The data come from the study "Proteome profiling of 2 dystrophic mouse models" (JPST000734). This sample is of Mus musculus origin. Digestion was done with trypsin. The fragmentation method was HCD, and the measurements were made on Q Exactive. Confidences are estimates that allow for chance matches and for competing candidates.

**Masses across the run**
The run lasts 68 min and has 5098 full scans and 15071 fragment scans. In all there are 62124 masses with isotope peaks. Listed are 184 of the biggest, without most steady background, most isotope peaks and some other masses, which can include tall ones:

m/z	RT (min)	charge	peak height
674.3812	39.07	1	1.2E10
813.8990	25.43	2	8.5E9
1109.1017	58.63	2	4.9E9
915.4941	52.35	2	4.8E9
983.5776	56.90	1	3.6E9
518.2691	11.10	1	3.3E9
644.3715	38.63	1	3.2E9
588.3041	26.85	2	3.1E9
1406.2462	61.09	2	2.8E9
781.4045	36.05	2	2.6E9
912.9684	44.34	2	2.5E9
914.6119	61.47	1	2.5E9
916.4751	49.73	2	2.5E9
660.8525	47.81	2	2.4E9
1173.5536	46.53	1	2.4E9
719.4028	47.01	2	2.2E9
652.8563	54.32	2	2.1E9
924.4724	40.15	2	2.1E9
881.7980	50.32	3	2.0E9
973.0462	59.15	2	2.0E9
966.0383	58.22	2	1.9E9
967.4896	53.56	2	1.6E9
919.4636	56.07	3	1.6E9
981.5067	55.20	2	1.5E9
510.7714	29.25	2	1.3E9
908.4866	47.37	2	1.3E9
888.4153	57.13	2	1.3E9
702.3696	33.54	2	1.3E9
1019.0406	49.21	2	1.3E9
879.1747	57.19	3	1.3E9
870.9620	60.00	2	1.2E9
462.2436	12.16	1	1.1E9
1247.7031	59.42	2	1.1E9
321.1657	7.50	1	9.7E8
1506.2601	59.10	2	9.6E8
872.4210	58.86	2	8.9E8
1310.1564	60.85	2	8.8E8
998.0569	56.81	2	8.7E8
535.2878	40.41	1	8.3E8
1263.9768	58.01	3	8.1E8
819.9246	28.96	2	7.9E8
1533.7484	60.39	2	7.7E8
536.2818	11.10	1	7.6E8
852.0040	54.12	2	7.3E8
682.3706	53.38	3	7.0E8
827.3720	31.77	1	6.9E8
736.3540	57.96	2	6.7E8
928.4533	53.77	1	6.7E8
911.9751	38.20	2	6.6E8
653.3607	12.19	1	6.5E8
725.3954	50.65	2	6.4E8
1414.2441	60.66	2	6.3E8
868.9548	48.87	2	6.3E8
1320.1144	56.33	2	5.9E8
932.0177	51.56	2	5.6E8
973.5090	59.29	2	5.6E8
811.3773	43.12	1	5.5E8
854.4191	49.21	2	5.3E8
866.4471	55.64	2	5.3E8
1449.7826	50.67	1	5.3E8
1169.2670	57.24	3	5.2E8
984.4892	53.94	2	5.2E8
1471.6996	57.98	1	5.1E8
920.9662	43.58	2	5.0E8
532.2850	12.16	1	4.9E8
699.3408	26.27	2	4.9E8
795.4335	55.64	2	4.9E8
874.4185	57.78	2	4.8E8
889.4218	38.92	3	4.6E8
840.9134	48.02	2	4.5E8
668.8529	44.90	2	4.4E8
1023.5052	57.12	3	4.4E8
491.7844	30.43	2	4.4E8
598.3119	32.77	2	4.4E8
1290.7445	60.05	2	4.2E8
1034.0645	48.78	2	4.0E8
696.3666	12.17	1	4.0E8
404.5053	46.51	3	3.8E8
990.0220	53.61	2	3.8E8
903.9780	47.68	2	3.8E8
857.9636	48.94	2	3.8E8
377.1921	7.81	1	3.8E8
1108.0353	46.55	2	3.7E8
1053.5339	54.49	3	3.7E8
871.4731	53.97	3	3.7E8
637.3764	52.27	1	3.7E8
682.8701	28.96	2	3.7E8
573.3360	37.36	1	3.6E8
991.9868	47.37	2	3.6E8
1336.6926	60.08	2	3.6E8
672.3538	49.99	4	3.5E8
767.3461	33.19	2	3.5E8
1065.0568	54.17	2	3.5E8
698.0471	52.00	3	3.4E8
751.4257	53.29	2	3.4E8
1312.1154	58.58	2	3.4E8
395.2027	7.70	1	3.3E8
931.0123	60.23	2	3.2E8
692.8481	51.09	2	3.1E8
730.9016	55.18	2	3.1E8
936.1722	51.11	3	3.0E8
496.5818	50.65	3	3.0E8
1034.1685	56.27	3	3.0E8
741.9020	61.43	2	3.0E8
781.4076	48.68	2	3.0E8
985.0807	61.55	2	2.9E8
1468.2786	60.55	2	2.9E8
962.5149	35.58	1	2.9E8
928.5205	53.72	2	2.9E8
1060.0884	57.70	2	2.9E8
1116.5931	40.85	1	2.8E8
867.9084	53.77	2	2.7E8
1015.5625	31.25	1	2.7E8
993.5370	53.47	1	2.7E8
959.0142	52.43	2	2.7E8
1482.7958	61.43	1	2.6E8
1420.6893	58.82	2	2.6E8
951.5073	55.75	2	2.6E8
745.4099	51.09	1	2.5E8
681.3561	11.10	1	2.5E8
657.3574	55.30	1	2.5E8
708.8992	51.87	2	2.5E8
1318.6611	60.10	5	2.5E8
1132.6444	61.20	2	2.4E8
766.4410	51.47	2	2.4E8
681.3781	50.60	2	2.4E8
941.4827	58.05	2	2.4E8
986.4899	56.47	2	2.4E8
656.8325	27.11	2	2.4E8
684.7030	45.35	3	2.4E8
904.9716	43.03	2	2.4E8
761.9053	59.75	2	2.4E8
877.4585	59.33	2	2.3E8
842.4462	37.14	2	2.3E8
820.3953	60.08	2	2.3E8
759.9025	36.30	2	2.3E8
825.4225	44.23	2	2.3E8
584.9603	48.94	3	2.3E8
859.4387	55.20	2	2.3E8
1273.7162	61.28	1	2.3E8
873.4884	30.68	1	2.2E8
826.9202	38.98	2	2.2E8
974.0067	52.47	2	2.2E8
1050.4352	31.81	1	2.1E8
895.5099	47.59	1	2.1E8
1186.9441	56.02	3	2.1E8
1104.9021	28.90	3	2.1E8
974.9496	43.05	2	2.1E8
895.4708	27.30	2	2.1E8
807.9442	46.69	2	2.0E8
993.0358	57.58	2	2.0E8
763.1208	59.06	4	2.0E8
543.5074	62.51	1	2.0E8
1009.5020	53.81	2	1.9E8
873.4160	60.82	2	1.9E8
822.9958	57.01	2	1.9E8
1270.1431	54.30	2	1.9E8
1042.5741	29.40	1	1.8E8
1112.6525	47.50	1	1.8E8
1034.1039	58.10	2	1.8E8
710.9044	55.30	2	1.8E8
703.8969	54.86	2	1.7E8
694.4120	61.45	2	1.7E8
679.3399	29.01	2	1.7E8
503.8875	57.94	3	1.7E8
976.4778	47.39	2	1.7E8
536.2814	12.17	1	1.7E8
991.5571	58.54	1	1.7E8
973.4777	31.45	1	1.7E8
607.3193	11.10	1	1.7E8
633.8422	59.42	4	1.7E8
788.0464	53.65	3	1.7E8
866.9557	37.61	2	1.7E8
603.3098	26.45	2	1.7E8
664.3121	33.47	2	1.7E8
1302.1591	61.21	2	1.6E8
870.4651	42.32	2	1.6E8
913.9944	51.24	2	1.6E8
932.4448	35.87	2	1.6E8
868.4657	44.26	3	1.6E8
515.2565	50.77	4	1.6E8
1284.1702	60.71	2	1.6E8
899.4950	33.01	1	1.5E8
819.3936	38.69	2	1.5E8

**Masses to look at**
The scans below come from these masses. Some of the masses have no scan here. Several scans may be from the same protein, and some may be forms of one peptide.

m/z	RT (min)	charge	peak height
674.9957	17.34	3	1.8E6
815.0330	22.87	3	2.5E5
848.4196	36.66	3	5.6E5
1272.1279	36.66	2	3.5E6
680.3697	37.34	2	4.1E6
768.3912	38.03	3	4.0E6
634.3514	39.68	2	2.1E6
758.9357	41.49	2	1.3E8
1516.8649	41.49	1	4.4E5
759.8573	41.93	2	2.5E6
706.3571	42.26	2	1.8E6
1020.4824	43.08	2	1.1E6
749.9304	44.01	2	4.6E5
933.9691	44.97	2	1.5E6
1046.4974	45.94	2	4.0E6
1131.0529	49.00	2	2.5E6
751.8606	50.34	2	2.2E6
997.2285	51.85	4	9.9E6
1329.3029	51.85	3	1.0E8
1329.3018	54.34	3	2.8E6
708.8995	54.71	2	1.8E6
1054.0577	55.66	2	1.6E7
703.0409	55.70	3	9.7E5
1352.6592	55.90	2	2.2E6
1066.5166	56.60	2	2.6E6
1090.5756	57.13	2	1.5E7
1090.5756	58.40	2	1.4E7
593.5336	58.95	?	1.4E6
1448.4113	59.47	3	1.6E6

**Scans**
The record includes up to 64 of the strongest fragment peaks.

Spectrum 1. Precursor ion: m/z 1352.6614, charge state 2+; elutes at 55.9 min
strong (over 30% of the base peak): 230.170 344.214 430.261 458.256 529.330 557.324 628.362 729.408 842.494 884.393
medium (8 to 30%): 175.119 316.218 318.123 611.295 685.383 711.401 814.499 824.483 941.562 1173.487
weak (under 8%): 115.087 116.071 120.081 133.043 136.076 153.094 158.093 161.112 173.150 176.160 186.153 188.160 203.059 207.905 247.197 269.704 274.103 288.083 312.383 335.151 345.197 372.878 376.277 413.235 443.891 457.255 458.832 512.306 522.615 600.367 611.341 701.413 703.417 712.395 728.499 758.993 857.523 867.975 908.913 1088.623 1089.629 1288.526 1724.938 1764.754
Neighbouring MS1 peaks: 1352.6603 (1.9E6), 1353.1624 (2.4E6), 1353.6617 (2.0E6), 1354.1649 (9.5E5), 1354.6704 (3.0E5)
Assignment: [+229.1629]-NNVATLVFTQVDSSDSGEYIC[+57.0215]R
Match confidence: 99%
Next best: none
Fragment matches:
y1: 175.119
y2: 335.151
y4: 611.295
y7: 884.393
y10: 1173.487
b1: 344.214
b2: 458.256
b3: 557.324
b4: 628.362
b5: 729.408
b6: 842.494
b7: 941.562
b8: 1088.623
y1-17: 158.093
y2-17: 318.123
b4-17: 611.341
b5-18: 711.401
b6-18: 824.483
a1: 316.218
a2: 430.261
a3: 529.330
a4: 600.367
a5: 701.413
a6: 814.499
int(SGE): 274.103
imm(F): 120.081
imm(C(cam)): 133.043
imm(Y): 136.076
intact tag: 230.170
b8 13C: 1089.629

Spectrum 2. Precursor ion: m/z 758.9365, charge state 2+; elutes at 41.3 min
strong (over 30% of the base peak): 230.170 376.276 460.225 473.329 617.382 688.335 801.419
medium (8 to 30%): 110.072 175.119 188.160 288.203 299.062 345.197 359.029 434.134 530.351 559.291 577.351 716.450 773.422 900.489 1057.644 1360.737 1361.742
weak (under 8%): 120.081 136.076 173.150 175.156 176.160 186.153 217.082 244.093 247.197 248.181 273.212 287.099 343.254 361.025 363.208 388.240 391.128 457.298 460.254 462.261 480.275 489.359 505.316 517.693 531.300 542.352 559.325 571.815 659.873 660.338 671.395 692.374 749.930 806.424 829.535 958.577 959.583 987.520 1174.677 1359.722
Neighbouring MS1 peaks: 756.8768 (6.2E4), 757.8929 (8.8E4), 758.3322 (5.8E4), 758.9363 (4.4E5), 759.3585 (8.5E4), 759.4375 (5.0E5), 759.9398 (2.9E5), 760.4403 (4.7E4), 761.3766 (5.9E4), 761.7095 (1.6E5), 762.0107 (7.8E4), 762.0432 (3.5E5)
Assignment: [+229.1629]-DDVELVSGPK[+229.1629]
Match confidence: 99%
Next best: none
Fragment matches:
y1: 376.276
y2: 473.329
y3: 530.351
y4: 617.382
y5: 716.450
y6: 829.535
y7: 958.577
y8: 1057.644
b1: 345.197
b2: 460.225
b3: 559.291
b4: 688.335
b5: 801.419
b6: 900.489
b7: 987.520
a3: 531.300
a4: 660.338
a5: 773.422
prec-18(2+): 749.930
intact tag: 230.170
y7 13C: 959.583

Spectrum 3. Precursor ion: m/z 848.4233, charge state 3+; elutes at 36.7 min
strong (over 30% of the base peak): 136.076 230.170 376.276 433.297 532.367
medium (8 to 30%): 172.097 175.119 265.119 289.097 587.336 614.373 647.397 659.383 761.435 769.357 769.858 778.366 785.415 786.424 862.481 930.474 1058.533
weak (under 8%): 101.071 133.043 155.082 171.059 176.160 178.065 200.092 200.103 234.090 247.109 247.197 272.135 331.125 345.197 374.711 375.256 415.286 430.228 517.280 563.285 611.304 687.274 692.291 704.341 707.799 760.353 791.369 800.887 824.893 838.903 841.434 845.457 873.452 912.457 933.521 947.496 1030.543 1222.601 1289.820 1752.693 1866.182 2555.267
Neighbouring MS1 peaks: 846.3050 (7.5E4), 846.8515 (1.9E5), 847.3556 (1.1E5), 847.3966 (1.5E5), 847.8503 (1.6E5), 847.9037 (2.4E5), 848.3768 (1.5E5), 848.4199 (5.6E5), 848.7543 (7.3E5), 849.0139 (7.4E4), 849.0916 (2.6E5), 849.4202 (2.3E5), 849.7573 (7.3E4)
Assignment: [+229.1629]-VGK[+100.0160]GDSGQYTC[+57.0215]QATNDVGK[+229.1629]
Match confidence: 90%
Next best: none
Fragment matches:
y1: 376.276
y2: 433.297
y3: 532.367
y4: 647.397
y5: 761.435
y6: 862.481
y7: 933.521
b3: 614.373
b5: 786.424
b6: 873.452
b7: 930.474
b8: 1058.533
b9(2+): 611.304
y2-18: 415.286
y6-17: 845.457
b7-18: 912.457
a8: 1030.543
int(QA): 200.103
int(YT-18): 247.109
int(YT): 265.119
int(C[+57.0215]Q): 289.097
int(TND): 331.125
imm(Q): 101.071
imm(C(cam)): 133.043
imm(Y): 136.076
intact tag: 230.170

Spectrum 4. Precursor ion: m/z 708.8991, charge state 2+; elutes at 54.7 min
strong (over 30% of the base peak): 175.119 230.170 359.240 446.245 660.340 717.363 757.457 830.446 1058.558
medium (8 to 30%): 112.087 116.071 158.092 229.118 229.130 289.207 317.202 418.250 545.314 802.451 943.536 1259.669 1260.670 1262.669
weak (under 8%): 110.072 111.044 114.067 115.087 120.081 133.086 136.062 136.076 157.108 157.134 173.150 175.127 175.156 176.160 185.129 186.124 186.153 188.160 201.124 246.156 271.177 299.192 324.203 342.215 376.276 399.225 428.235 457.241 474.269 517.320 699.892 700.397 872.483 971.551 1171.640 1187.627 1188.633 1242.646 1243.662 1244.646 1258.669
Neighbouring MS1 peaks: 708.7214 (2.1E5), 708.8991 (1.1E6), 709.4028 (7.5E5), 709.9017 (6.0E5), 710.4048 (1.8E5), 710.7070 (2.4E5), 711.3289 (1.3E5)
Assignment: [+229.1629]-SEVDGLLDLAR
Match confidence: 99%
Next best: none
Fragment matches:
y1: 175.119
y2: 246.156
y3: 359.240
y4: 474.269
y7: 757.457
y8: 872.483
y9: 971.551
b1: 317.202
b2: 446.245
b3: 545.314
b4: 660.340
b5: 717.363
b6: 830.446
b7: 943.536
b8: 1058.558
b9: 1171.640
y1-18: 157.108
y1-17: 158.092
y2-17: 229.130
y3-17: 342.215
y4-17: 457.241
b2-18: 428.235
a1: 289.207
a2: 418.250
a3: 517.320
a6: 802.451
prec-18(2+): 699.892
int(LA-28): 157.134
int(LA): 185.129
int(EV-28): 201.124
int(EV): 229.118
int(DGLL): 399.225
imm(R-17): 112.087
intact tag: 230.170
prec-18(2+) 13C: 700.397

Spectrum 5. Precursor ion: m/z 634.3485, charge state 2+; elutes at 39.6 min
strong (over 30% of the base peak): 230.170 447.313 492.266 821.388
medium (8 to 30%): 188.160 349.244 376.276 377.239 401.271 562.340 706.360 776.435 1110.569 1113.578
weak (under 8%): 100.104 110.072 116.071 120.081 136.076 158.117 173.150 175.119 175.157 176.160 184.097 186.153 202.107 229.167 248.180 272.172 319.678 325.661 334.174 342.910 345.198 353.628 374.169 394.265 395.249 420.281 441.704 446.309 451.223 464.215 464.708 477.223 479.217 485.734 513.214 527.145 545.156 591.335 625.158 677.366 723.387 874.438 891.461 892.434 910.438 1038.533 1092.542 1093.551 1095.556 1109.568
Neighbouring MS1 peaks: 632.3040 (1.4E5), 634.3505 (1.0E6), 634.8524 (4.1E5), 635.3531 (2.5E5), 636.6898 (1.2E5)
Assignment: [+229.1629]-FDVDDAK[+229.1629]
Match confidence: 99%
Next best: none
Fragment matches:
y1: 376.276
y2: 447.313
y3: 562.340
y4: 677.366
y5: 776.435
y6: 891.461
b1: 377.239
b2: 492.266
b3: 591.335
b4: 706.360
b5: 821.388
b6: 892.434
y6-17: 874.438
a1: 349.244
imm(F): 120.081
intact tag: 230.170

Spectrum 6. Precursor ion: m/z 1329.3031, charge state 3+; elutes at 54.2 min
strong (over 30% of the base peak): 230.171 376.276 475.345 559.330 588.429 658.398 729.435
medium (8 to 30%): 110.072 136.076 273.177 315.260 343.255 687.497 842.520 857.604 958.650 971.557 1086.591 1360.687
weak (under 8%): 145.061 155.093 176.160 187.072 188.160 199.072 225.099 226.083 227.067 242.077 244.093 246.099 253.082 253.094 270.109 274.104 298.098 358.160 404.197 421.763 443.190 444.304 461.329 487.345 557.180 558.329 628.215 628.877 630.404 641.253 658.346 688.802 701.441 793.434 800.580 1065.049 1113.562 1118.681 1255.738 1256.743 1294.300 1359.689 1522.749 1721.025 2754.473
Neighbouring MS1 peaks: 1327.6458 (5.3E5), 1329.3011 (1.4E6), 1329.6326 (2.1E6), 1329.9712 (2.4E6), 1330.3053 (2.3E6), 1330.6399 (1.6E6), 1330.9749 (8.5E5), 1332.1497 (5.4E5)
Assignment: [+229.1629]-LTDVAIEDSGEYM[+15.9949]C[+57.0215]EAQNEAGSDHC[+57.0215]TGIVIVK[+229.1629]
Match confidence: 99%
Next best: none
Fragment matches:
y1: 376.276
y2: 475.345
y3: 588.429
y4: 687.497
y5: 800.580
y6: 857.604
y7: 958.650
y8: 1118.681
y9: 1255.738
y13(2+): 793.434
b1: 343.255
b2: 444.304
b3: 559.330
b4: 658.398
b5: 729.435
b6: 842.520
b7: 971.557
b8: 1086.591
b11: 1359.689
b12: 1522.749
a1: 315.260
a4: 630.404
a5: 701.441
int(SG): 145.061
int(GE): 187.072
int(DH-28): 225.099
int(NE-18): 226.083
int(NE): 244.093
int(DH): 253.094
int(SGE): 274.104
int(HC[+57.0215]): 298.098
int(IED): 358.160
int(EAQN): 443.190
imm(H): 110.072
imm(Y): 136.076
intact tag: 230.171
y9 13C: 1256.743
b11 13C: 1360.687

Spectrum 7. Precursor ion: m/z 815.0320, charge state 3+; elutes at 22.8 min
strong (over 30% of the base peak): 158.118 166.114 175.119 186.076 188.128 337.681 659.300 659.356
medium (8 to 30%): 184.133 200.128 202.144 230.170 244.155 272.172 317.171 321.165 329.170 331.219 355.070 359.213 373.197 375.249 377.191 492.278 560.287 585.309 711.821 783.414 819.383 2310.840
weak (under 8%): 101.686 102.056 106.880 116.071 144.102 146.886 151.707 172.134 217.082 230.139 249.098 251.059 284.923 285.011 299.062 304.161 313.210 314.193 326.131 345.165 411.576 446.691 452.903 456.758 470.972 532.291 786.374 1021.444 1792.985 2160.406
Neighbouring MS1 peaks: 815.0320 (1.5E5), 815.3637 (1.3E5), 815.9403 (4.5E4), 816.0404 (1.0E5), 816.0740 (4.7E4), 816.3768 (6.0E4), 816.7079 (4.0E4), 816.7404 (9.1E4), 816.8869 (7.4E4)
Assignment: [+229.1629]-ENSVC[+57.0215]SDTSESSAADVEDRR
Match confidence: 90%
Next best: none
Fragment matches:
y1: 175.119
y2: 331.219
y2(2+): 166.114
y5(2+): 337.681
y13(2+): 711.821
b1: 359.213
b3: 560.287
b4: 659.356
b5: 819.383
b7: 1021.444
y2-18: 313.210
y2-17: 314.193
y5-17(2+): 329.170
a3: 532.291
imm(E): 102.056
intact tag: 230.170

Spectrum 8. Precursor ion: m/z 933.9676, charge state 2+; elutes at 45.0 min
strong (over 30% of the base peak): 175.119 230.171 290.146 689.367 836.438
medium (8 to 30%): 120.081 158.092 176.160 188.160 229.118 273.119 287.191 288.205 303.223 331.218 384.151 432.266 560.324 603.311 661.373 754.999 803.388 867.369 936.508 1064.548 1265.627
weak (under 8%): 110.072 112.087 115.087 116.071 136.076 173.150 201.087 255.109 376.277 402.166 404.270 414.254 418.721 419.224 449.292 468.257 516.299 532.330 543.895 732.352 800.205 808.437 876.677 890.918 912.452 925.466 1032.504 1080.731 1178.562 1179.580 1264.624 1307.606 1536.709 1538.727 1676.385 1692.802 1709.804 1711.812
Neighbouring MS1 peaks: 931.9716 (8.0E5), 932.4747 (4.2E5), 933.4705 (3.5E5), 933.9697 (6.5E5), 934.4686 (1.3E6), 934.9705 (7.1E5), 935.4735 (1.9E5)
Assignment: [+229.1629]-TTQEFVEAEAIEDR
Match confidence: 99%
Next best: none
Fragment matches:
y1: 175.119
y2: 290.146
y5: 603.311
y6: 732.352
y7: 803.388
y10: 1178.562
y11: 1307.606
y13: 1536.709
b1: 331.218
b2: 432.266
b3: 560.324
b4: 689.367
b5: 836.438
b7: 1064.548
b9: 1264.624
b13: 1692.802
y1-17: 158.092
y2-17: 273.119
y3-17: 402.166
b2-18: 414.254
a1: 303.223
a2: 404.270
a3: 532.330
a4: 661.373
a5: 808.437
int(EA): 201.087
int(VE): 229.118
imm(R-17): 112.087
imm(F): 120.081
intact tag: 230.171
b9 13C: 1265.627

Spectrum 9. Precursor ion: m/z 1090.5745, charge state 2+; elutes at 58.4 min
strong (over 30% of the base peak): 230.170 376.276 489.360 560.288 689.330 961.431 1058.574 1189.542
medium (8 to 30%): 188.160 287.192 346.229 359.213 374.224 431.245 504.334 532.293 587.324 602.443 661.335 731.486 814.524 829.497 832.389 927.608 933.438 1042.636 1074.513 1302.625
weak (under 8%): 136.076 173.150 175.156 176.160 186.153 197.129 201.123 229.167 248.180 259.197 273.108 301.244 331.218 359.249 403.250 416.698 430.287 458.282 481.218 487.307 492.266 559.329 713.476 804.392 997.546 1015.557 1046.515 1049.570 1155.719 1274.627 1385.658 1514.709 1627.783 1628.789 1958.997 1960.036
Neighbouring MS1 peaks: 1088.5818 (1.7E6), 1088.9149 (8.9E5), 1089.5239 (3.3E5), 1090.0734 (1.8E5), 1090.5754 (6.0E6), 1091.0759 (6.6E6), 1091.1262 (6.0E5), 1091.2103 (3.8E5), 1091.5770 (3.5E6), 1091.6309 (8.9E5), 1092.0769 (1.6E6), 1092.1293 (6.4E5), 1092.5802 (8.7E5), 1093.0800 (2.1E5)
Assignment: [+229.1629]-GSGEEE[+14.0157]EIDIM[+15.9949]ELLK[+229.1629]
Match confidence: 90%
Next best: none
Fragment matches:
y1: 376.276
y2: 489.360
y3: 602.443
y4: 731.486
b1: 287.192
b2: 374.224
b3: 431.245
b4: 560.288
b5: 689.330
b6: 832.389
b7: 961.431
b8: 1074.513
b9: 1189.542
b10: 1302.625
y1-17: 359.249
y4-18: 713.476
y5-64: 814.524
y6-64: 927.608
y7-64: 1042.636
y8-64: 1155.719
b11-64: 1385.658
b12-64: 1514.709
b13-64: 1627.783
a1: 259.197
a2: 346.229
a3: 403.250
a4: 532.293
a5: 661.335
a6: 804.392
a7: 933.438
a8: 1046.515
a10: 1274.627
prec-64(2+): 1058.574
int(EE[+14.0157]): 273.108
intact tag: 230.170
b13-64 13C: 1628.789

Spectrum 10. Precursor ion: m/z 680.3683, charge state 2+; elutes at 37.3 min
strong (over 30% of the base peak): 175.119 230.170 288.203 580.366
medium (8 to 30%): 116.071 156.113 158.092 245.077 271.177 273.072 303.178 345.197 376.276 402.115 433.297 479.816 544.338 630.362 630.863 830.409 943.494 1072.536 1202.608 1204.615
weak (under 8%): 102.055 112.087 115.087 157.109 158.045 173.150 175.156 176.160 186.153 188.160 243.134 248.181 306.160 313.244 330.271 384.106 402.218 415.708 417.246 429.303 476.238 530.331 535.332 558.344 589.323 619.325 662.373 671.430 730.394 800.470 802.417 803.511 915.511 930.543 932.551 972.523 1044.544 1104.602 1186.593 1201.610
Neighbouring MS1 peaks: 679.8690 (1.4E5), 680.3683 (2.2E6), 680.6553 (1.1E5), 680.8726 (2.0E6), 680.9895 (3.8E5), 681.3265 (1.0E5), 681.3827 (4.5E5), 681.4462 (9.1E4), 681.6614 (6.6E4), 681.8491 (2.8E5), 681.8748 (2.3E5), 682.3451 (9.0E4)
Assignment: [+229.1629]-GDEAK[+100.0160]LEIR
Match confidence: 90%
Next best: none
Fragment matches:
y1: 175.119
y2: 288.203
y3: 417.246
y4: 530.331
b2: 402.218
b5: 830.409
b5(2+): 415.708
b6: 943.494
b7: 1072.536
y1-18: 157.109
y1-17: 158.092
y2-17: 271.177
a5: 802.417
a7: 1044.544
imm(E): 102.055
imm(R-17): 112.087
intact tag: 230.170

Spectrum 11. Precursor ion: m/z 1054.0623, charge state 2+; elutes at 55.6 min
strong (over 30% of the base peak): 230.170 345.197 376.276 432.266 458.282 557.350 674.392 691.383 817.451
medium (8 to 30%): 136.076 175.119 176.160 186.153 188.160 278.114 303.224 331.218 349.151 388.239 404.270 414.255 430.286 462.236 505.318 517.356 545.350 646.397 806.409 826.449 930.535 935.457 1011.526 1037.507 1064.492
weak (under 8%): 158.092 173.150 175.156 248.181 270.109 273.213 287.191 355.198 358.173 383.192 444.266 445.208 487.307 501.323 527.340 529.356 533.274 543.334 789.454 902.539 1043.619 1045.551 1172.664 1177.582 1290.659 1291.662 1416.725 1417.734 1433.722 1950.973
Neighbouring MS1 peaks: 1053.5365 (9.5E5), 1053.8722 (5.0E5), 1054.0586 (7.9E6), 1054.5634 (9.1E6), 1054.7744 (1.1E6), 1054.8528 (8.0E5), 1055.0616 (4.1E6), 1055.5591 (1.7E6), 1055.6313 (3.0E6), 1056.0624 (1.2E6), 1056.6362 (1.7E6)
Assignment: [+229.1629]-TTLEE[+14.0157]LLEEDGEEK[+229.1629]
Match confidence: 90%
Next best: none
Fragment matches:
y1: 376.276
y2: 505.318
y4: 691.383
y5: 806.409
y6: 935.457
y7: 1064.492
y8: 1177.582
y9: 1290.659
y10: 1433.722
b1: 331.218
b2: 432.266
b3: 545.350
b4: 674.392
b5: 817.451
b6: 930.535
b7: 1043.619
b8: 1172.664
b10: 1416.725
y2-18: 487.307
b2-18: 414.255
b3-18: 527.340
a1: 303.224
a2: 404.270
a3: 517.356
a4: 646.397
a5: 789.454
a6: 902.539
prec-17(2+): 1045.551
intact tag: 230.170
y9 13C: 1291.662
b10 13C: 1417.734

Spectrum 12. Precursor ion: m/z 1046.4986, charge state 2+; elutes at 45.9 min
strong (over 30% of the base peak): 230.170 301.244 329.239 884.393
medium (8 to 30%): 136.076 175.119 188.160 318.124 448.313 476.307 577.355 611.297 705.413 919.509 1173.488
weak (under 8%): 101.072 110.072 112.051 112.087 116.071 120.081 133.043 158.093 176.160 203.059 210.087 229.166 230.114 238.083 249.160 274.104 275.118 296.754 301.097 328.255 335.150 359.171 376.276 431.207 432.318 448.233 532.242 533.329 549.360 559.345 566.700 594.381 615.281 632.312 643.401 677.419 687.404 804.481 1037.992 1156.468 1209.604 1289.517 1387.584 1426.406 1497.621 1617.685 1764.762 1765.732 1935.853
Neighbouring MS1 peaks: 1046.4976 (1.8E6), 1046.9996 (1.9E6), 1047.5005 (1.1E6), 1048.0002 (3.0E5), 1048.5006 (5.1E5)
Against scan 1, this peptide measures about 612.33 Da lighter. The peaks in common include scan 1's y1, y2, y4, y7 and y10. Shifted by that mass: that scan's b7 to 329.239 (b1 here), b8 to 476.307 (b2 here).
Assignment: [+229.1629]-VFTQVDSSDSGEYIC[+57.0215]R
Match confidence: 99%
Next best: none
Fragment matches:
y1: 175.119
y2: 335.150
y3: 448.233
y4: 611.297
y7: 884.393
y10: 1173.488
y12: 1387.584
b1: 329.239
b2: 476.307
b3: 577.355
b4: 705.413
b5: 804.481
b6: 919.509
y1-17: 158.093
y2-17: 318.124
y3-17: 431.207
y10-17: 1156.468
y13-18: 1497.621
b3-18: 559.345
b4-18: 687.404
a1: 301.244
a2: 448.313
a3: 549.360
a4: 677.419
prec-17(2+): 1037.992
int(TQ): 230.114
int(SGE): 274.104
imm(Q): 101.072
imm(R-17): 112.087
imm(F): 120.081
imm(C(cam)): 133.043
imm(Y): 136.076
intact tag: 230.170

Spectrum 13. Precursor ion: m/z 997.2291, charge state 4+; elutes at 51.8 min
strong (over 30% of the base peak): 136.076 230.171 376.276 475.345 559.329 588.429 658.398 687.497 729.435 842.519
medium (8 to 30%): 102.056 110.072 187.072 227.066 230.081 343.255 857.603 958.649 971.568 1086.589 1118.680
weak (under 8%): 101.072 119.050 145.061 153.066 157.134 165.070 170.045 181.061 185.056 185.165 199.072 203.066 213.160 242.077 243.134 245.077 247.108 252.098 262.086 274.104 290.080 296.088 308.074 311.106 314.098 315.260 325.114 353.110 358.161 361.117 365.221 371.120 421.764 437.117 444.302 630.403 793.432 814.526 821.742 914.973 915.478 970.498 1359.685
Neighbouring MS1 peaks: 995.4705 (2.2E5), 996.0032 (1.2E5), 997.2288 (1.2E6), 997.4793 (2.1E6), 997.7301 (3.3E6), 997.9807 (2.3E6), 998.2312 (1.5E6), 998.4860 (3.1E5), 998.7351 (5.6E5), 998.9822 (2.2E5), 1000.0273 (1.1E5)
The same neutral mass as scan 6, at another charge, but 2 min earlier. The peaks in common include that scan's y1, y2, y3, y4, y6, y7, y8 and y13(2+).
Assignment: [+229.1629]-LTDVAIEDSGEYM[+15.9949]C[+57.0215]EAQNEAGSDHC[+57.0215]TGIVIVK[+229.1629]
Match confidence: 99%
Next best: none
Fragment matches:
y1: 376.276
y2: 475.345
y3: 588.429
y4: 687.497
y6: 857.603
y7: 958.649
y8: 1118.680
y13(2+): 793.432
y15(2+): 914.973
b1: 343.255
b2: 444.302
b3: 559.329
b4: 658.398
b5: 729.435
b6: 842.519
b7: 971.568
b8: 1086.589
b11: 1359.685
y16-17(2+): 970.498
a1: 315.260
a4: 630.403
a6: 814.526
int(SG): 145.061
int(DS-18): 185.056
int(IV-28): 185.165
int(GE): 187.072
int(DS): 203.066
int(IV): 213.160
int(ED-18): 227.066
int(IE): 243.134
int(ED): 245.077
int(C[+57.0215]T): 262.086
int(SGE): 274.104
int(C[+57.0215]E): 290.080
int(M[+15.9949]C[+57.0215]): 308.074
int(YM[+15.9949]): 311.106
int(IED): 358.161
int(C[+57.0215]EA): 361.117
int(M[+15.9949]C[+57.0215]E): 437.117
imm(Q): 101.072
imm(E): 102.056
imm(H): 110.072
imm(Y): 136.076
intact tag: 230.171
y15(2+) 13C: 915.478

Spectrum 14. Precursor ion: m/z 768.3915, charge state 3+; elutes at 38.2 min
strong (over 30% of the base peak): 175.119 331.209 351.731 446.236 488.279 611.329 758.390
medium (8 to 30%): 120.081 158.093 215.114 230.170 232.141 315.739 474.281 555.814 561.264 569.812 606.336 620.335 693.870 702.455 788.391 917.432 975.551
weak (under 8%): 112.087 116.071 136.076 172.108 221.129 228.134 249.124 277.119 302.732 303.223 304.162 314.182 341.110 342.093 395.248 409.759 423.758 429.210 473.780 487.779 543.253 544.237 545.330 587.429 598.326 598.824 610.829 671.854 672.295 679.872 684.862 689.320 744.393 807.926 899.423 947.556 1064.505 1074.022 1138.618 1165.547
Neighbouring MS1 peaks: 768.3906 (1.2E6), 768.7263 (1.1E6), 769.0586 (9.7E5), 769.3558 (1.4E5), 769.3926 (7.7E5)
Assignment: [+229.1629]-K[+229.1629]DSGEYTFEVQN[+0.9840]DVGR
Match confidence: 99%
Next best: none
Fragment matches:
y1: 175.119
y2: 232.141
y3: 331.209
y4: 446.236
y5: 561.264
y6: 689.320
y7: 788.391
y8: 917.432
y9: 1064.505
y10: 1165.547
b1: 587.429
b2: 702.455
b2(2+): 351.731
b3(2+): 395.248
b4(2+): 423.758
b5: 975.551
b5(2+): 488.279
b6: 1138.618
b6(2+): 569.812
b7(2+): 620.335
b8(2+): 693.870
b9(2+): 758.390
b10(2+): 807.926
y1-17: 158.093
y2-17: 215.114
y3-17: 314.182
y4-17: 429.210
y5-18: 543.253
y5-17: 544.237
y6-17: 672.295
y8-18: 899.423
b7-18(2+): 611.329
b8-18(2+): 684.862
a5: 947.556
int(TF-28): 221.129
int(VQ): 228.134
int(TF): 249.124
int(FE): 277.119
imm(R-17): 112.087
imm(F): 120.081
imm(Y): 136.076
intact tag: 230.170

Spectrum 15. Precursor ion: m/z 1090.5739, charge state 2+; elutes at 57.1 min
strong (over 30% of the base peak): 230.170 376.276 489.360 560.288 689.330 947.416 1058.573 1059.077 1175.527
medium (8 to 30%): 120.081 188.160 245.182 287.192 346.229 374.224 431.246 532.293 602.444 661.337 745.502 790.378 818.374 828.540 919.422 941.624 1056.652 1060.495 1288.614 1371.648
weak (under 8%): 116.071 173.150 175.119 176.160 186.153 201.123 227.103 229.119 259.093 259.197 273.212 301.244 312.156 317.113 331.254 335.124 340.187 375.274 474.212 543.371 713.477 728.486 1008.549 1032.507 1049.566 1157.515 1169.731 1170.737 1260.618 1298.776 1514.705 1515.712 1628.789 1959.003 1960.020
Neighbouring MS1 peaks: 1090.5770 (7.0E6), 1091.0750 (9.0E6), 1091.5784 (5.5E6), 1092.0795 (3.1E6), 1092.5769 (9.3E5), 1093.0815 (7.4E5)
Same precursor as scan 9. A modification may sit on another residue here, which would move the fragments between the two sites. The peaks in common include that scan's b1, b2, b3, b4, b5, y1, y2 and y3.
Assignment: [+229.1629]-GSGEEEEIDIM[+15.9949]E[+14.0157]LLK[+229.1629]
Match confidence: 90%
Next best: none
Fragment matches:
y1: 376.276
y2: 489.360
y3: 602.444
y4: 745.502
b1: 287.192
b2: 374.224
b3: 431.246
b4: 560.288
b5: 689.330
b6: 818.374
b7: 947.416
b8: 1060.495
b9: 1175.527
b10: 1288.614
y5-64: 828.540
y6-64: 941.624
y7-64: 1056.652
y8-64: 1169.731
y9-64: 1298.776
b9-18: 1157.515
b11-64: 1371.648
b12-64: 1514.705
a1: 259.197
a2: 346.229
a4: 532.293
a5: 661.337
a6: 790.378
a7: 919.422
a8: 1032.507
a10: 1260.618
prec-64(2+): 1058.573
int(ID-28): 201.123
int(ID): 229.119
int(EE): 259.093
intact tag: 230.170
prec-64(2+) 13C: 1059.077
y8-64 13C: 1170.737
b12-64 13C: 1515.712

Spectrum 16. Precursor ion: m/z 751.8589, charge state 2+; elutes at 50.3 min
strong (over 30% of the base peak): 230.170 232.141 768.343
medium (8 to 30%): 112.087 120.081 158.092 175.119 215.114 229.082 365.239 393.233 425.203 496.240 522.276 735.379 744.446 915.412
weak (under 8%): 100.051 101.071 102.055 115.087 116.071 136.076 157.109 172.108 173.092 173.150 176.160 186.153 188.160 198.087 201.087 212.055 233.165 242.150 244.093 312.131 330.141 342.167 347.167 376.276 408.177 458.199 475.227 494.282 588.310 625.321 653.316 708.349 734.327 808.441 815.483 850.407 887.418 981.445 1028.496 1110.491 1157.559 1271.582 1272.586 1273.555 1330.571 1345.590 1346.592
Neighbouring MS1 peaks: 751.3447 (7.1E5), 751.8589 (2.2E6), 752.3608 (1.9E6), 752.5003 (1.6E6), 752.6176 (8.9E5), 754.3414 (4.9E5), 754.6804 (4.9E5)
Assignment: [+229.1629]-YQ[+0.9840]MDFLQDGR
Match confidence: 99%
Next best: none
Fragment matches:
y1: 175.119
y2: 232.141
y3: 347.167
y4: 475.227
y5: 588.310
y6: 735.379
y7: 850.407
y8: 981.445
y9: 1110.491
b1: 393.233
b2: 522.276
b3: 653.316
b4: 768.343
b5: 915.412
b6: 1028.496
b8: 1271.582
y1-18: 157.109
y1-17: 158.092
y2-17: 215.114
y3-17: 330.141
y4-17: 458.199
a1: 365.239
a2: 494.282
a3: 625.321
a5: 887.418
int(LQ): 242.150
int(QD): 244.093
imm(Q): 101.071
imm(R-17): 112.087
imm(F): 120.081
imm(Y): 136.076
intact tag: 230.170
b8 13C: 1272.586

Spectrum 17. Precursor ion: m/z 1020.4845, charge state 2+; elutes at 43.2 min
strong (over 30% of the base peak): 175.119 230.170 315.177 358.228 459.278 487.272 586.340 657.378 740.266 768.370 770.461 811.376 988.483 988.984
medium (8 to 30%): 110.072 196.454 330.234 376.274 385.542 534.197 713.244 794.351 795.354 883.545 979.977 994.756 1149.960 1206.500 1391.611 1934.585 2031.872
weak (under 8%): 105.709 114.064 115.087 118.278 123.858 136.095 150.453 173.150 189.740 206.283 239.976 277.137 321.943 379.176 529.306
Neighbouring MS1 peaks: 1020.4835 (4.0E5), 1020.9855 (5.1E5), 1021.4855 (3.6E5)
Assignment: [+229.1629]-QEVAILEASC[+57.0215]SEDM[+15.9949]GR
Match confidence: 99%
Next best: none
Fragment matches:
y1: 175.119
y3: 379.176
b1: 358.228
b2: 487.272
b3: 586.340
b4: 657.378
b5: 770.461
b6: 883.545
y3-64: 315.177
y11-64: 1206.500
a1: 330.234
a2: 459.278
prec-64(2+): 988.483
intact tag: 230.170
prec-64(2+) 13C: 988.984

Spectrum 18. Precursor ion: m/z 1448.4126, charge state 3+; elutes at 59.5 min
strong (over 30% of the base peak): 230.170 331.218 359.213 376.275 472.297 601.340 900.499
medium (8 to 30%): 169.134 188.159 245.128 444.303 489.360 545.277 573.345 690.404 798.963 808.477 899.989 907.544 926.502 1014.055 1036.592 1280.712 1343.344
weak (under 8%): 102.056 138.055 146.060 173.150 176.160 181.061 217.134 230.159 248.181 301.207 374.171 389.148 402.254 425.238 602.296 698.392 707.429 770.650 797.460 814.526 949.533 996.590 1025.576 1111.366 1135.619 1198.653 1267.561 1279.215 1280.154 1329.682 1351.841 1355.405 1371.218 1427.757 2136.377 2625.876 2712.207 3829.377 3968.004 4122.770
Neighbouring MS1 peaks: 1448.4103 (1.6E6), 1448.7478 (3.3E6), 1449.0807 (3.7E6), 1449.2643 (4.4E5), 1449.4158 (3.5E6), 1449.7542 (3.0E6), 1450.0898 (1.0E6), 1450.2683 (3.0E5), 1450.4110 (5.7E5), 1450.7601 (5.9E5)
Assignment: [+229.1629]-ELEPVEVVK[+229.1629]DSDVELEC[+57.0215]EVM[+15.9949]GTTPFEVTW[+31.9898]LK[+229.1629]
Match confidence: 90%
Next best: none
Fragment matches:
y1: 376.275
y2: 489.360
y3: 707.429
y4: 808.477
y5: 907.544
y6: 1036.592
y8: 1280.712
b1: 359.213
b2: 472.297
b3: 601.340
b4: 698.392
b5: 797.460
b6: 926.502
b7: 1025.576
b10(2+): 798.963
b12(2+): 899.989
b13(2+): 949.533
b14(2+): 1014.055
y3-17: 690.404
a1: 331.218
a2: 444.303
a3: 573.345
int(PF-28): 217.134
int(PF): 245.128
int(PFE): 374.171
int(C[+57.0215]EV): 389.148
int(PVEV): 425.238
imm(E): 102.056
intact tag: 230.170

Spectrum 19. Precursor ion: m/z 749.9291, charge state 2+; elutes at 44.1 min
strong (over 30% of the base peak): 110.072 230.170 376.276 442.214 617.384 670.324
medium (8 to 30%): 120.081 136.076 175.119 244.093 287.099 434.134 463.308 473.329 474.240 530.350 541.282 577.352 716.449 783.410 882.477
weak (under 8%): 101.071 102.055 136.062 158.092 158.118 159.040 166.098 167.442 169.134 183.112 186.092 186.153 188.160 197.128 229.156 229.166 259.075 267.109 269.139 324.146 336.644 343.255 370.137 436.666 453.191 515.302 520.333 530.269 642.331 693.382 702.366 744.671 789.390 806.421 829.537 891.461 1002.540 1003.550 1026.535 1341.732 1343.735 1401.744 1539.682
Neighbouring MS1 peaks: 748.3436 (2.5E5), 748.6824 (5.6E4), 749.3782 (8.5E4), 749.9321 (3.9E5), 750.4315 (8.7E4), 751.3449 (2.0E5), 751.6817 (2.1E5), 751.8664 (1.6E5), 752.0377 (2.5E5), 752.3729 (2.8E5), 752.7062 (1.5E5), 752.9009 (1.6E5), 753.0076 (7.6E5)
Assignment: [+229.1629]-D[-18.0106]DVELVSGPK[+229.1629]
Match confidence: 45%
Next best: [+229.1629]-DD[-18.0106]VELVSGPK[+229.1629] (prob. 45%)
The doubt is over which residue is modified.
Fragment matches, assuming the first:
y1: 376.276
y2: 473.329
y3: 530.350
y4: 617.384
y5: 716.449
y6: 829.537
b2: 442.214
b3: 541.282
b4: 670.324
b5: 783.410
b6: 882.477
b8: 1026.535
a4: 642.331
imm(E): 102.055
intact tag: 230.170

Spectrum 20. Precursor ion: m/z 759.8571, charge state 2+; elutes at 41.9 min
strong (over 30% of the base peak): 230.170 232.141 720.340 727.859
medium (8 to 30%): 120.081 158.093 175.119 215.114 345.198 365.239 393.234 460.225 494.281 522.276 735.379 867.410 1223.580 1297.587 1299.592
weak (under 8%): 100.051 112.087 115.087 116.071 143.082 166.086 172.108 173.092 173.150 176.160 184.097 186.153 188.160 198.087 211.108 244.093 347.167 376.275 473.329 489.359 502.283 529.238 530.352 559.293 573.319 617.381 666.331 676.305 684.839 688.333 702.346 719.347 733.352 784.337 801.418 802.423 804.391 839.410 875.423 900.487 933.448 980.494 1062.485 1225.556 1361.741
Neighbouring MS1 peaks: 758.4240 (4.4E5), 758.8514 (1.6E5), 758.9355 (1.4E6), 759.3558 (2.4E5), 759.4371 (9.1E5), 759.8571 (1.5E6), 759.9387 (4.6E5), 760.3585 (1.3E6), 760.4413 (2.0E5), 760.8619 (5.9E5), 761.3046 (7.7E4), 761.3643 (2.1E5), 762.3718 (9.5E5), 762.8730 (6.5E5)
Against scan 16, this peptide measures about 16.00 Da heavier. Shared peaks include scan 16's b1, b2, y1, y2, y3 and y6. Shifted by that mass: scan 16's b4 to 784.337.
Assignment: [+229.1629]-YQ[+0.9840]M[+15.9949]DFLQDGR
Match confidence: 99%
Next best: none
Fragment matches:
y1: 175.119
y2: 232.141
y3: 347.167
y6: 735.379
b1: 393.234
b2: 522.276
b4: 784.337
y1-17: 158.093
y2-17: 215.114
y8-64: 933.448
y9-64: 1062.485
b4-64: 720.340
b5-64: 867.410
b6-64: 980.494
b8-64: 1223.580
a1: 365.239
a2: 494.281
prec-64(2+): 727.859
imm(R-17): 112.087
imm(F): 120.081
intact tag: 230.170

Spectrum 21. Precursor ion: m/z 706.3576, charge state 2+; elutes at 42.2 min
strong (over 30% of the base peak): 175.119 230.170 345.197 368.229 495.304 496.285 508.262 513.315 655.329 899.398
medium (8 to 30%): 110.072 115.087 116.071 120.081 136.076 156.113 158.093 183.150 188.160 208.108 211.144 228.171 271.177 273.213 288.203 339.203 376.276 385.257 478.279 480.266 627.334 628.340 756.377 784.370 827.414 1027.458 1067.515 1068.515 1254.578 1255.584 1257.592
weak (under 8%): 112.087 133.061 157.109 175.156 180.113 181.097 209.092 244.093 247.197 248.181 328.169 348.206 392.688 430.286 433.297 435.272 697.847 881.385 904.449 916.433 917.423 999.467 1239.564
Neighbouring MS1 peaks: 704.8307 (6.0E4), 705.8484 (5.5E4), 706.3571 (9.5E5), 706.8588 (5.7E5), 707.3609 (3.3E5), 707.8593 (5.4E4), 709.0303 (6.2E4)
Assignment: [+229.1629]-DYFEDQPLR
Match confidence: 99%
Next best: none
Fragment matches:
y1: 175.119
y2: 288.203
y3: 385.257
y4: 513.315
y5: 628.340
y7: 904.449
y8: 1067.515
b1: 345.197
b2: 508.262
b3: 655.329
b4: 784.370
b5: 899.398
b6: 1027.458
y1-18: 157.109
y1-17: 158.093
y2-17: 271.177
y3-17: 368.229
y4-18: 495.304
y4-17: 496.285
b5-18: 881.385
a2: 480.266
a3: 627.334
a4: 756.377
a6: 999.467
prec-17(2+): 697.847
int(PL-28): 183.150
int(PL): 211.144
int(DQ): 244.093
int(QPL): 339.203
imm(R-17): 112.087
imm(F): 120.081
imm(Y): 136.076
intact tag: 230.170
y8 13C: 1068.515

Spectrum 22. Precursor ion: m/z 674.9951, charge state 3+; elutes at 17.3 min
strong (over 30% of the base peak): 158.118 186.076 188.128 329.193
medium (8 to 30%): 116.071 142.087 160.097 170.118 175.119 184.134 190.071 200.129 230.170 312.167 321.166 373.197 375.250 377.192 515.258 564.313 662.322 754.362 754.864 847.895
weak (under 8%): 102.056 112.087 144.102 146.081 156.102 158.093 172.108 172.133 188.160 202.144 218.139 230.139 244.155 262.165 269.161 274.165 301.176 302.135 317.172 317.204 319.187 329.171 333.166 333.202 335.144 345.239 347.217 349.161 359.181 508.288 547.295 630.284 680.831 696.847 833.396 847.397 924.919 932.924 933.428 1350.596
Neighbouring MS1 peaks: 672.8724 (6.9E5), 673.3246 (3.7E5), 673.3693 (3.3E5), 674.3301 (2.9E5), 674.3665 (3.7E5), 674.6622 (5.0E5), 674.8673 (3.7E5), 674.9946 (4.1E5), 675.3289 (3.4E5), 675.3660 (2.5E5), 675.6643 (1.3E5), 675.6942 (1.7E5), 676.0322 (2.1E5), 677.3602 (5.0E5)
Assignment: [+229.1629]-STEDEEK[+229.1629]DDGEPGR as its M+1 isotope
Match confidence: 99%
Next best: none
Fragment matches:
y1: 175.119
y3: 329.193
y5: 515.258
y6: 630.284
y10(2+): 680.831
b1: 317.204
b3: 547.295
b4: 662.322
b8(2+): 696.847
b9(2+): 754.362
b11(2+): 847.397
y1-17: 158.093
y3-17: 312.167
imm(E): 102.056
imm(R-17): 112.087
intact tag: 230.170
b9(2+) 13C: 754.864
b11(2+) 13C: 847.895

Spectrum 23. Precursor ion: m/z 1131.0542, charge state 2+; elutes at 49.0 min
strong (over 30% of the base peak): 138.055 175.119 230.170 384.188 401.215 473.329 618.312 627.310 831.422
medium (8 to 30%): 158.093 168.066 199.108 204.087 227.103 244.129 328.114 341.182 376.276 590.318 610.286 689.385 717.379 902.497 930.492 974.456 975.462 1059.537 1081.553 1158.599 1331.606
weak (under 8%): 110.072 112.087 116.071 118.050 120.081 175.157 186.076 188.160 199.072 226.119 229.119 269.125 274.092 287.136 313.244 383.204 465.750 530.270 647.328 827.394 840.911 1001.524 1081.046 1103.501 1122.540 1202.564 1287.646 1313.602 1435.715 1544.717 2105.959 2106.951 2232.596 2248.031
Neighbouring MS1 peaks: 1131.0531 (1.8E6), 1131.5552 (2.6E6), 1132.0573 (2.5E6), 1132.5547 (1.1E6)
Assignment: [+229.1629]-C[+57.0215]K[+100.0160]VNVEVEFAEPEPER
Match confidence: 90%
Next best: none
Fragment matches:
y1: 175.119
y3: 401.215
y5: 627.310
y7: 827.394
y8: 974.456
y9: 1103.501
y10: 1202.564
y11: 1331.606
y13: 1544.717
b2: 618.312
b3: 717.379
b4: 831.422
b5: 930.492
b6: 1059.537
b7: 1158.599
b8: 1287.646
y1-17: 158.093
y2-17: 287.136
y3-18: 383.204
y3-17: 384.188
y5-17: 610.286
y11-18: 1313.602
a2: 590.318
a3: 689.385
a5: 902.497
prec-17(2+): 1122.540
int(EP-28): 199.108
int(EP): 227.103
int(VE): 229.119
imm(R-17): 112.087
imm(F): 120.081
intact tag: 230.170
y8 13C: 975.462

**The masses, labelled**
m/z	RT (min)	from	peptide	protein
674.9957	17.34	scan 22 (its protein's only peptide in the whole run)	[+229.1629]-STEDEEK[+229.1629]DDGEPGR as its M+1 isotope	Fhod3 (rests on one peptide)
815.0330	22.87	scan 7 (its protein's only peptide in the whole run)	[+229.1629]-ENSVC[+57.0215]SDTSESSAADVEDRR	Uri1 (rests on one peptide)
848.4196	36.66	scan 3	[+229.1629]-VGK[+100.0160]GDSGQYTC[+57.0215]QATNDVGK[+229.1629]	Ttn
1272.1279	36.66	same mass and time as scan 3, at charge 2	[+229.1629]-VGK[+100.0160]GDSGQYTC[+57.0215]QATNDVGK[+229.1629]	Ttn
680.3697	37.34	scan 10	[+229.1629]-GDEAK[+100.0160]LEIR	Ttn
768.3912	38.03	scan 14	[+229.1629]-K[+229.1629]DSGEYTFEVQN[+0.9840]DVGR	Ttn
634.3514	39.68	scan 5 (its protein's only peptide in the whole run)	[+229.1629]-FDVDDAK[+229.1629]	Asph (rests on one peptide)
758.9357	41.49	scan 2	[+229.1629]-DDVELVSGPK[+229.1629]	Ttn
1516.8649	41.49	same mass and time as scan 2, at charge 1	[+229.1629]-DDVELVSGPK[+229.1629]	Ttn
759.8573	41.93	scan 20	[+229.1629]-YQ[+0.9840]M[+15.9949]DFLQDGR	Ttn
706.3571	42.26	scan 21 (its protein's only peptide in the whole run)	[+229.1629]-DYFEDQPLR	Thg1l (rests on one peptide)
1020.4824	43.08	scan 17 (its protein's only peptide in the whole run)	[+229.1629]-QEVAILEASC[+57.0215]SEDM[+15.9949]GR	Afap1l1 (rests on one peptide)
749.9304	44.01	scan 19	[+229.1629]-D[-18.0106]DVELVSGPK[+229.1629] (site uncertain)	Ttn
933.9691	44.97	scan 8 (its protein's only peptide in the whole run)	[+229.1629]-TTQEFVEAEAIEDR	Sltm (rests on one peptide)
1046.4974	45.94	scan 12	[+229.1629]-VFTQVDSSDSGEYIC[+57.0215]R	Ttn
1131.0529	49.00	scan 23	[+229.1629]-C[+57.0215]K[+100.0160]VNVEVEFAEPEPER	Ttn
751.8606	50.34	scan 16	[+229.1629]-YQ[+0.9840]MDFLQDGR	Ttn
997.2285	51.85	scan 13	[+229.1629]-LTDVAIEDSGEYM[+15.9949]C[+57.0215]EAQNEAGSDHC[+57.0215]TGIVIVK[+229.1629]	Ttn
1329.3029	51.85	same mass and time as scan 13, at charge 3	[+229.1629]-LTDVAIEDSGEYM[+15.9949]C[+57.0215]EAQNEAGSDHC[+57.0215]TGIVIVK[+229.1629]	Ttn
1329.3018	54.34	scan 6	[+229.1629]-LTDVAIEDSGEYM[+15.9949]C[+57.0215]EAQNEAGSDHC[+57.0215]TGIVIVK[+229.1629]	Ttn
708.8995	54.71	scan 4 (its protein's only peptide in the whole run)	[+229.1629]-SEVDGLLDLAR	Dhdds (rests on one peptide)
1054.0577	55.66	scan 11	[+229.1629]-TTLEE[+14.0157]LLEEDGEEK[+229.1629]	Ttn
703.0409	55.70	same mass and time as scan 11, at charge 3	[+229.1629]-TTLEE[+14.0157]LLEEDGEEK[+229.1629]	Ttn
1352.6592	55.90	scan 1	[+229.1629]-NNVATLVFTQVDSSDSGEYIC[+57.0215]R	Ttn
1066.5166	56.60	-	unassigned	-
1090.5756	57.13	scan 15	[+229.1629]-GSGEEEEIDIM[+15.9949]E[+14.0157]LLK[+229.1629]	Ttn
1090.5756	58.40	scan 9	[+229.1629]-GSGEEE[+14.0157]EIDIM[+15.9949]ELLK[+229.1629]	Ttn
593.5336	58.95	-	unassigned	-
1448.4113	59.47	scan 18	[+229.1629]-ELEPVEVVK[+229.1629]DSDVELEC[+57.0215]EVM[+15.9949]GTTPFEVTW[+31.9898]LK[+229.1629]	Ttn

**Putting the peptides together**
- Scans 1, 2, 3, 6, 9, 10, 11, 12, 13, 14, 15, 16, 18, 19, 20 and 23: 12 peptides of Titin (Ttn, A2ASS6). These scans cover residues 1267-1280, 1339-1348, 1649-1664, 5247-5278, 5532-5547, 5848-5878, 6254-6263, 7221-7239, 8901-8922, 9395-9403 and 9458-9472 of its 35213 residues.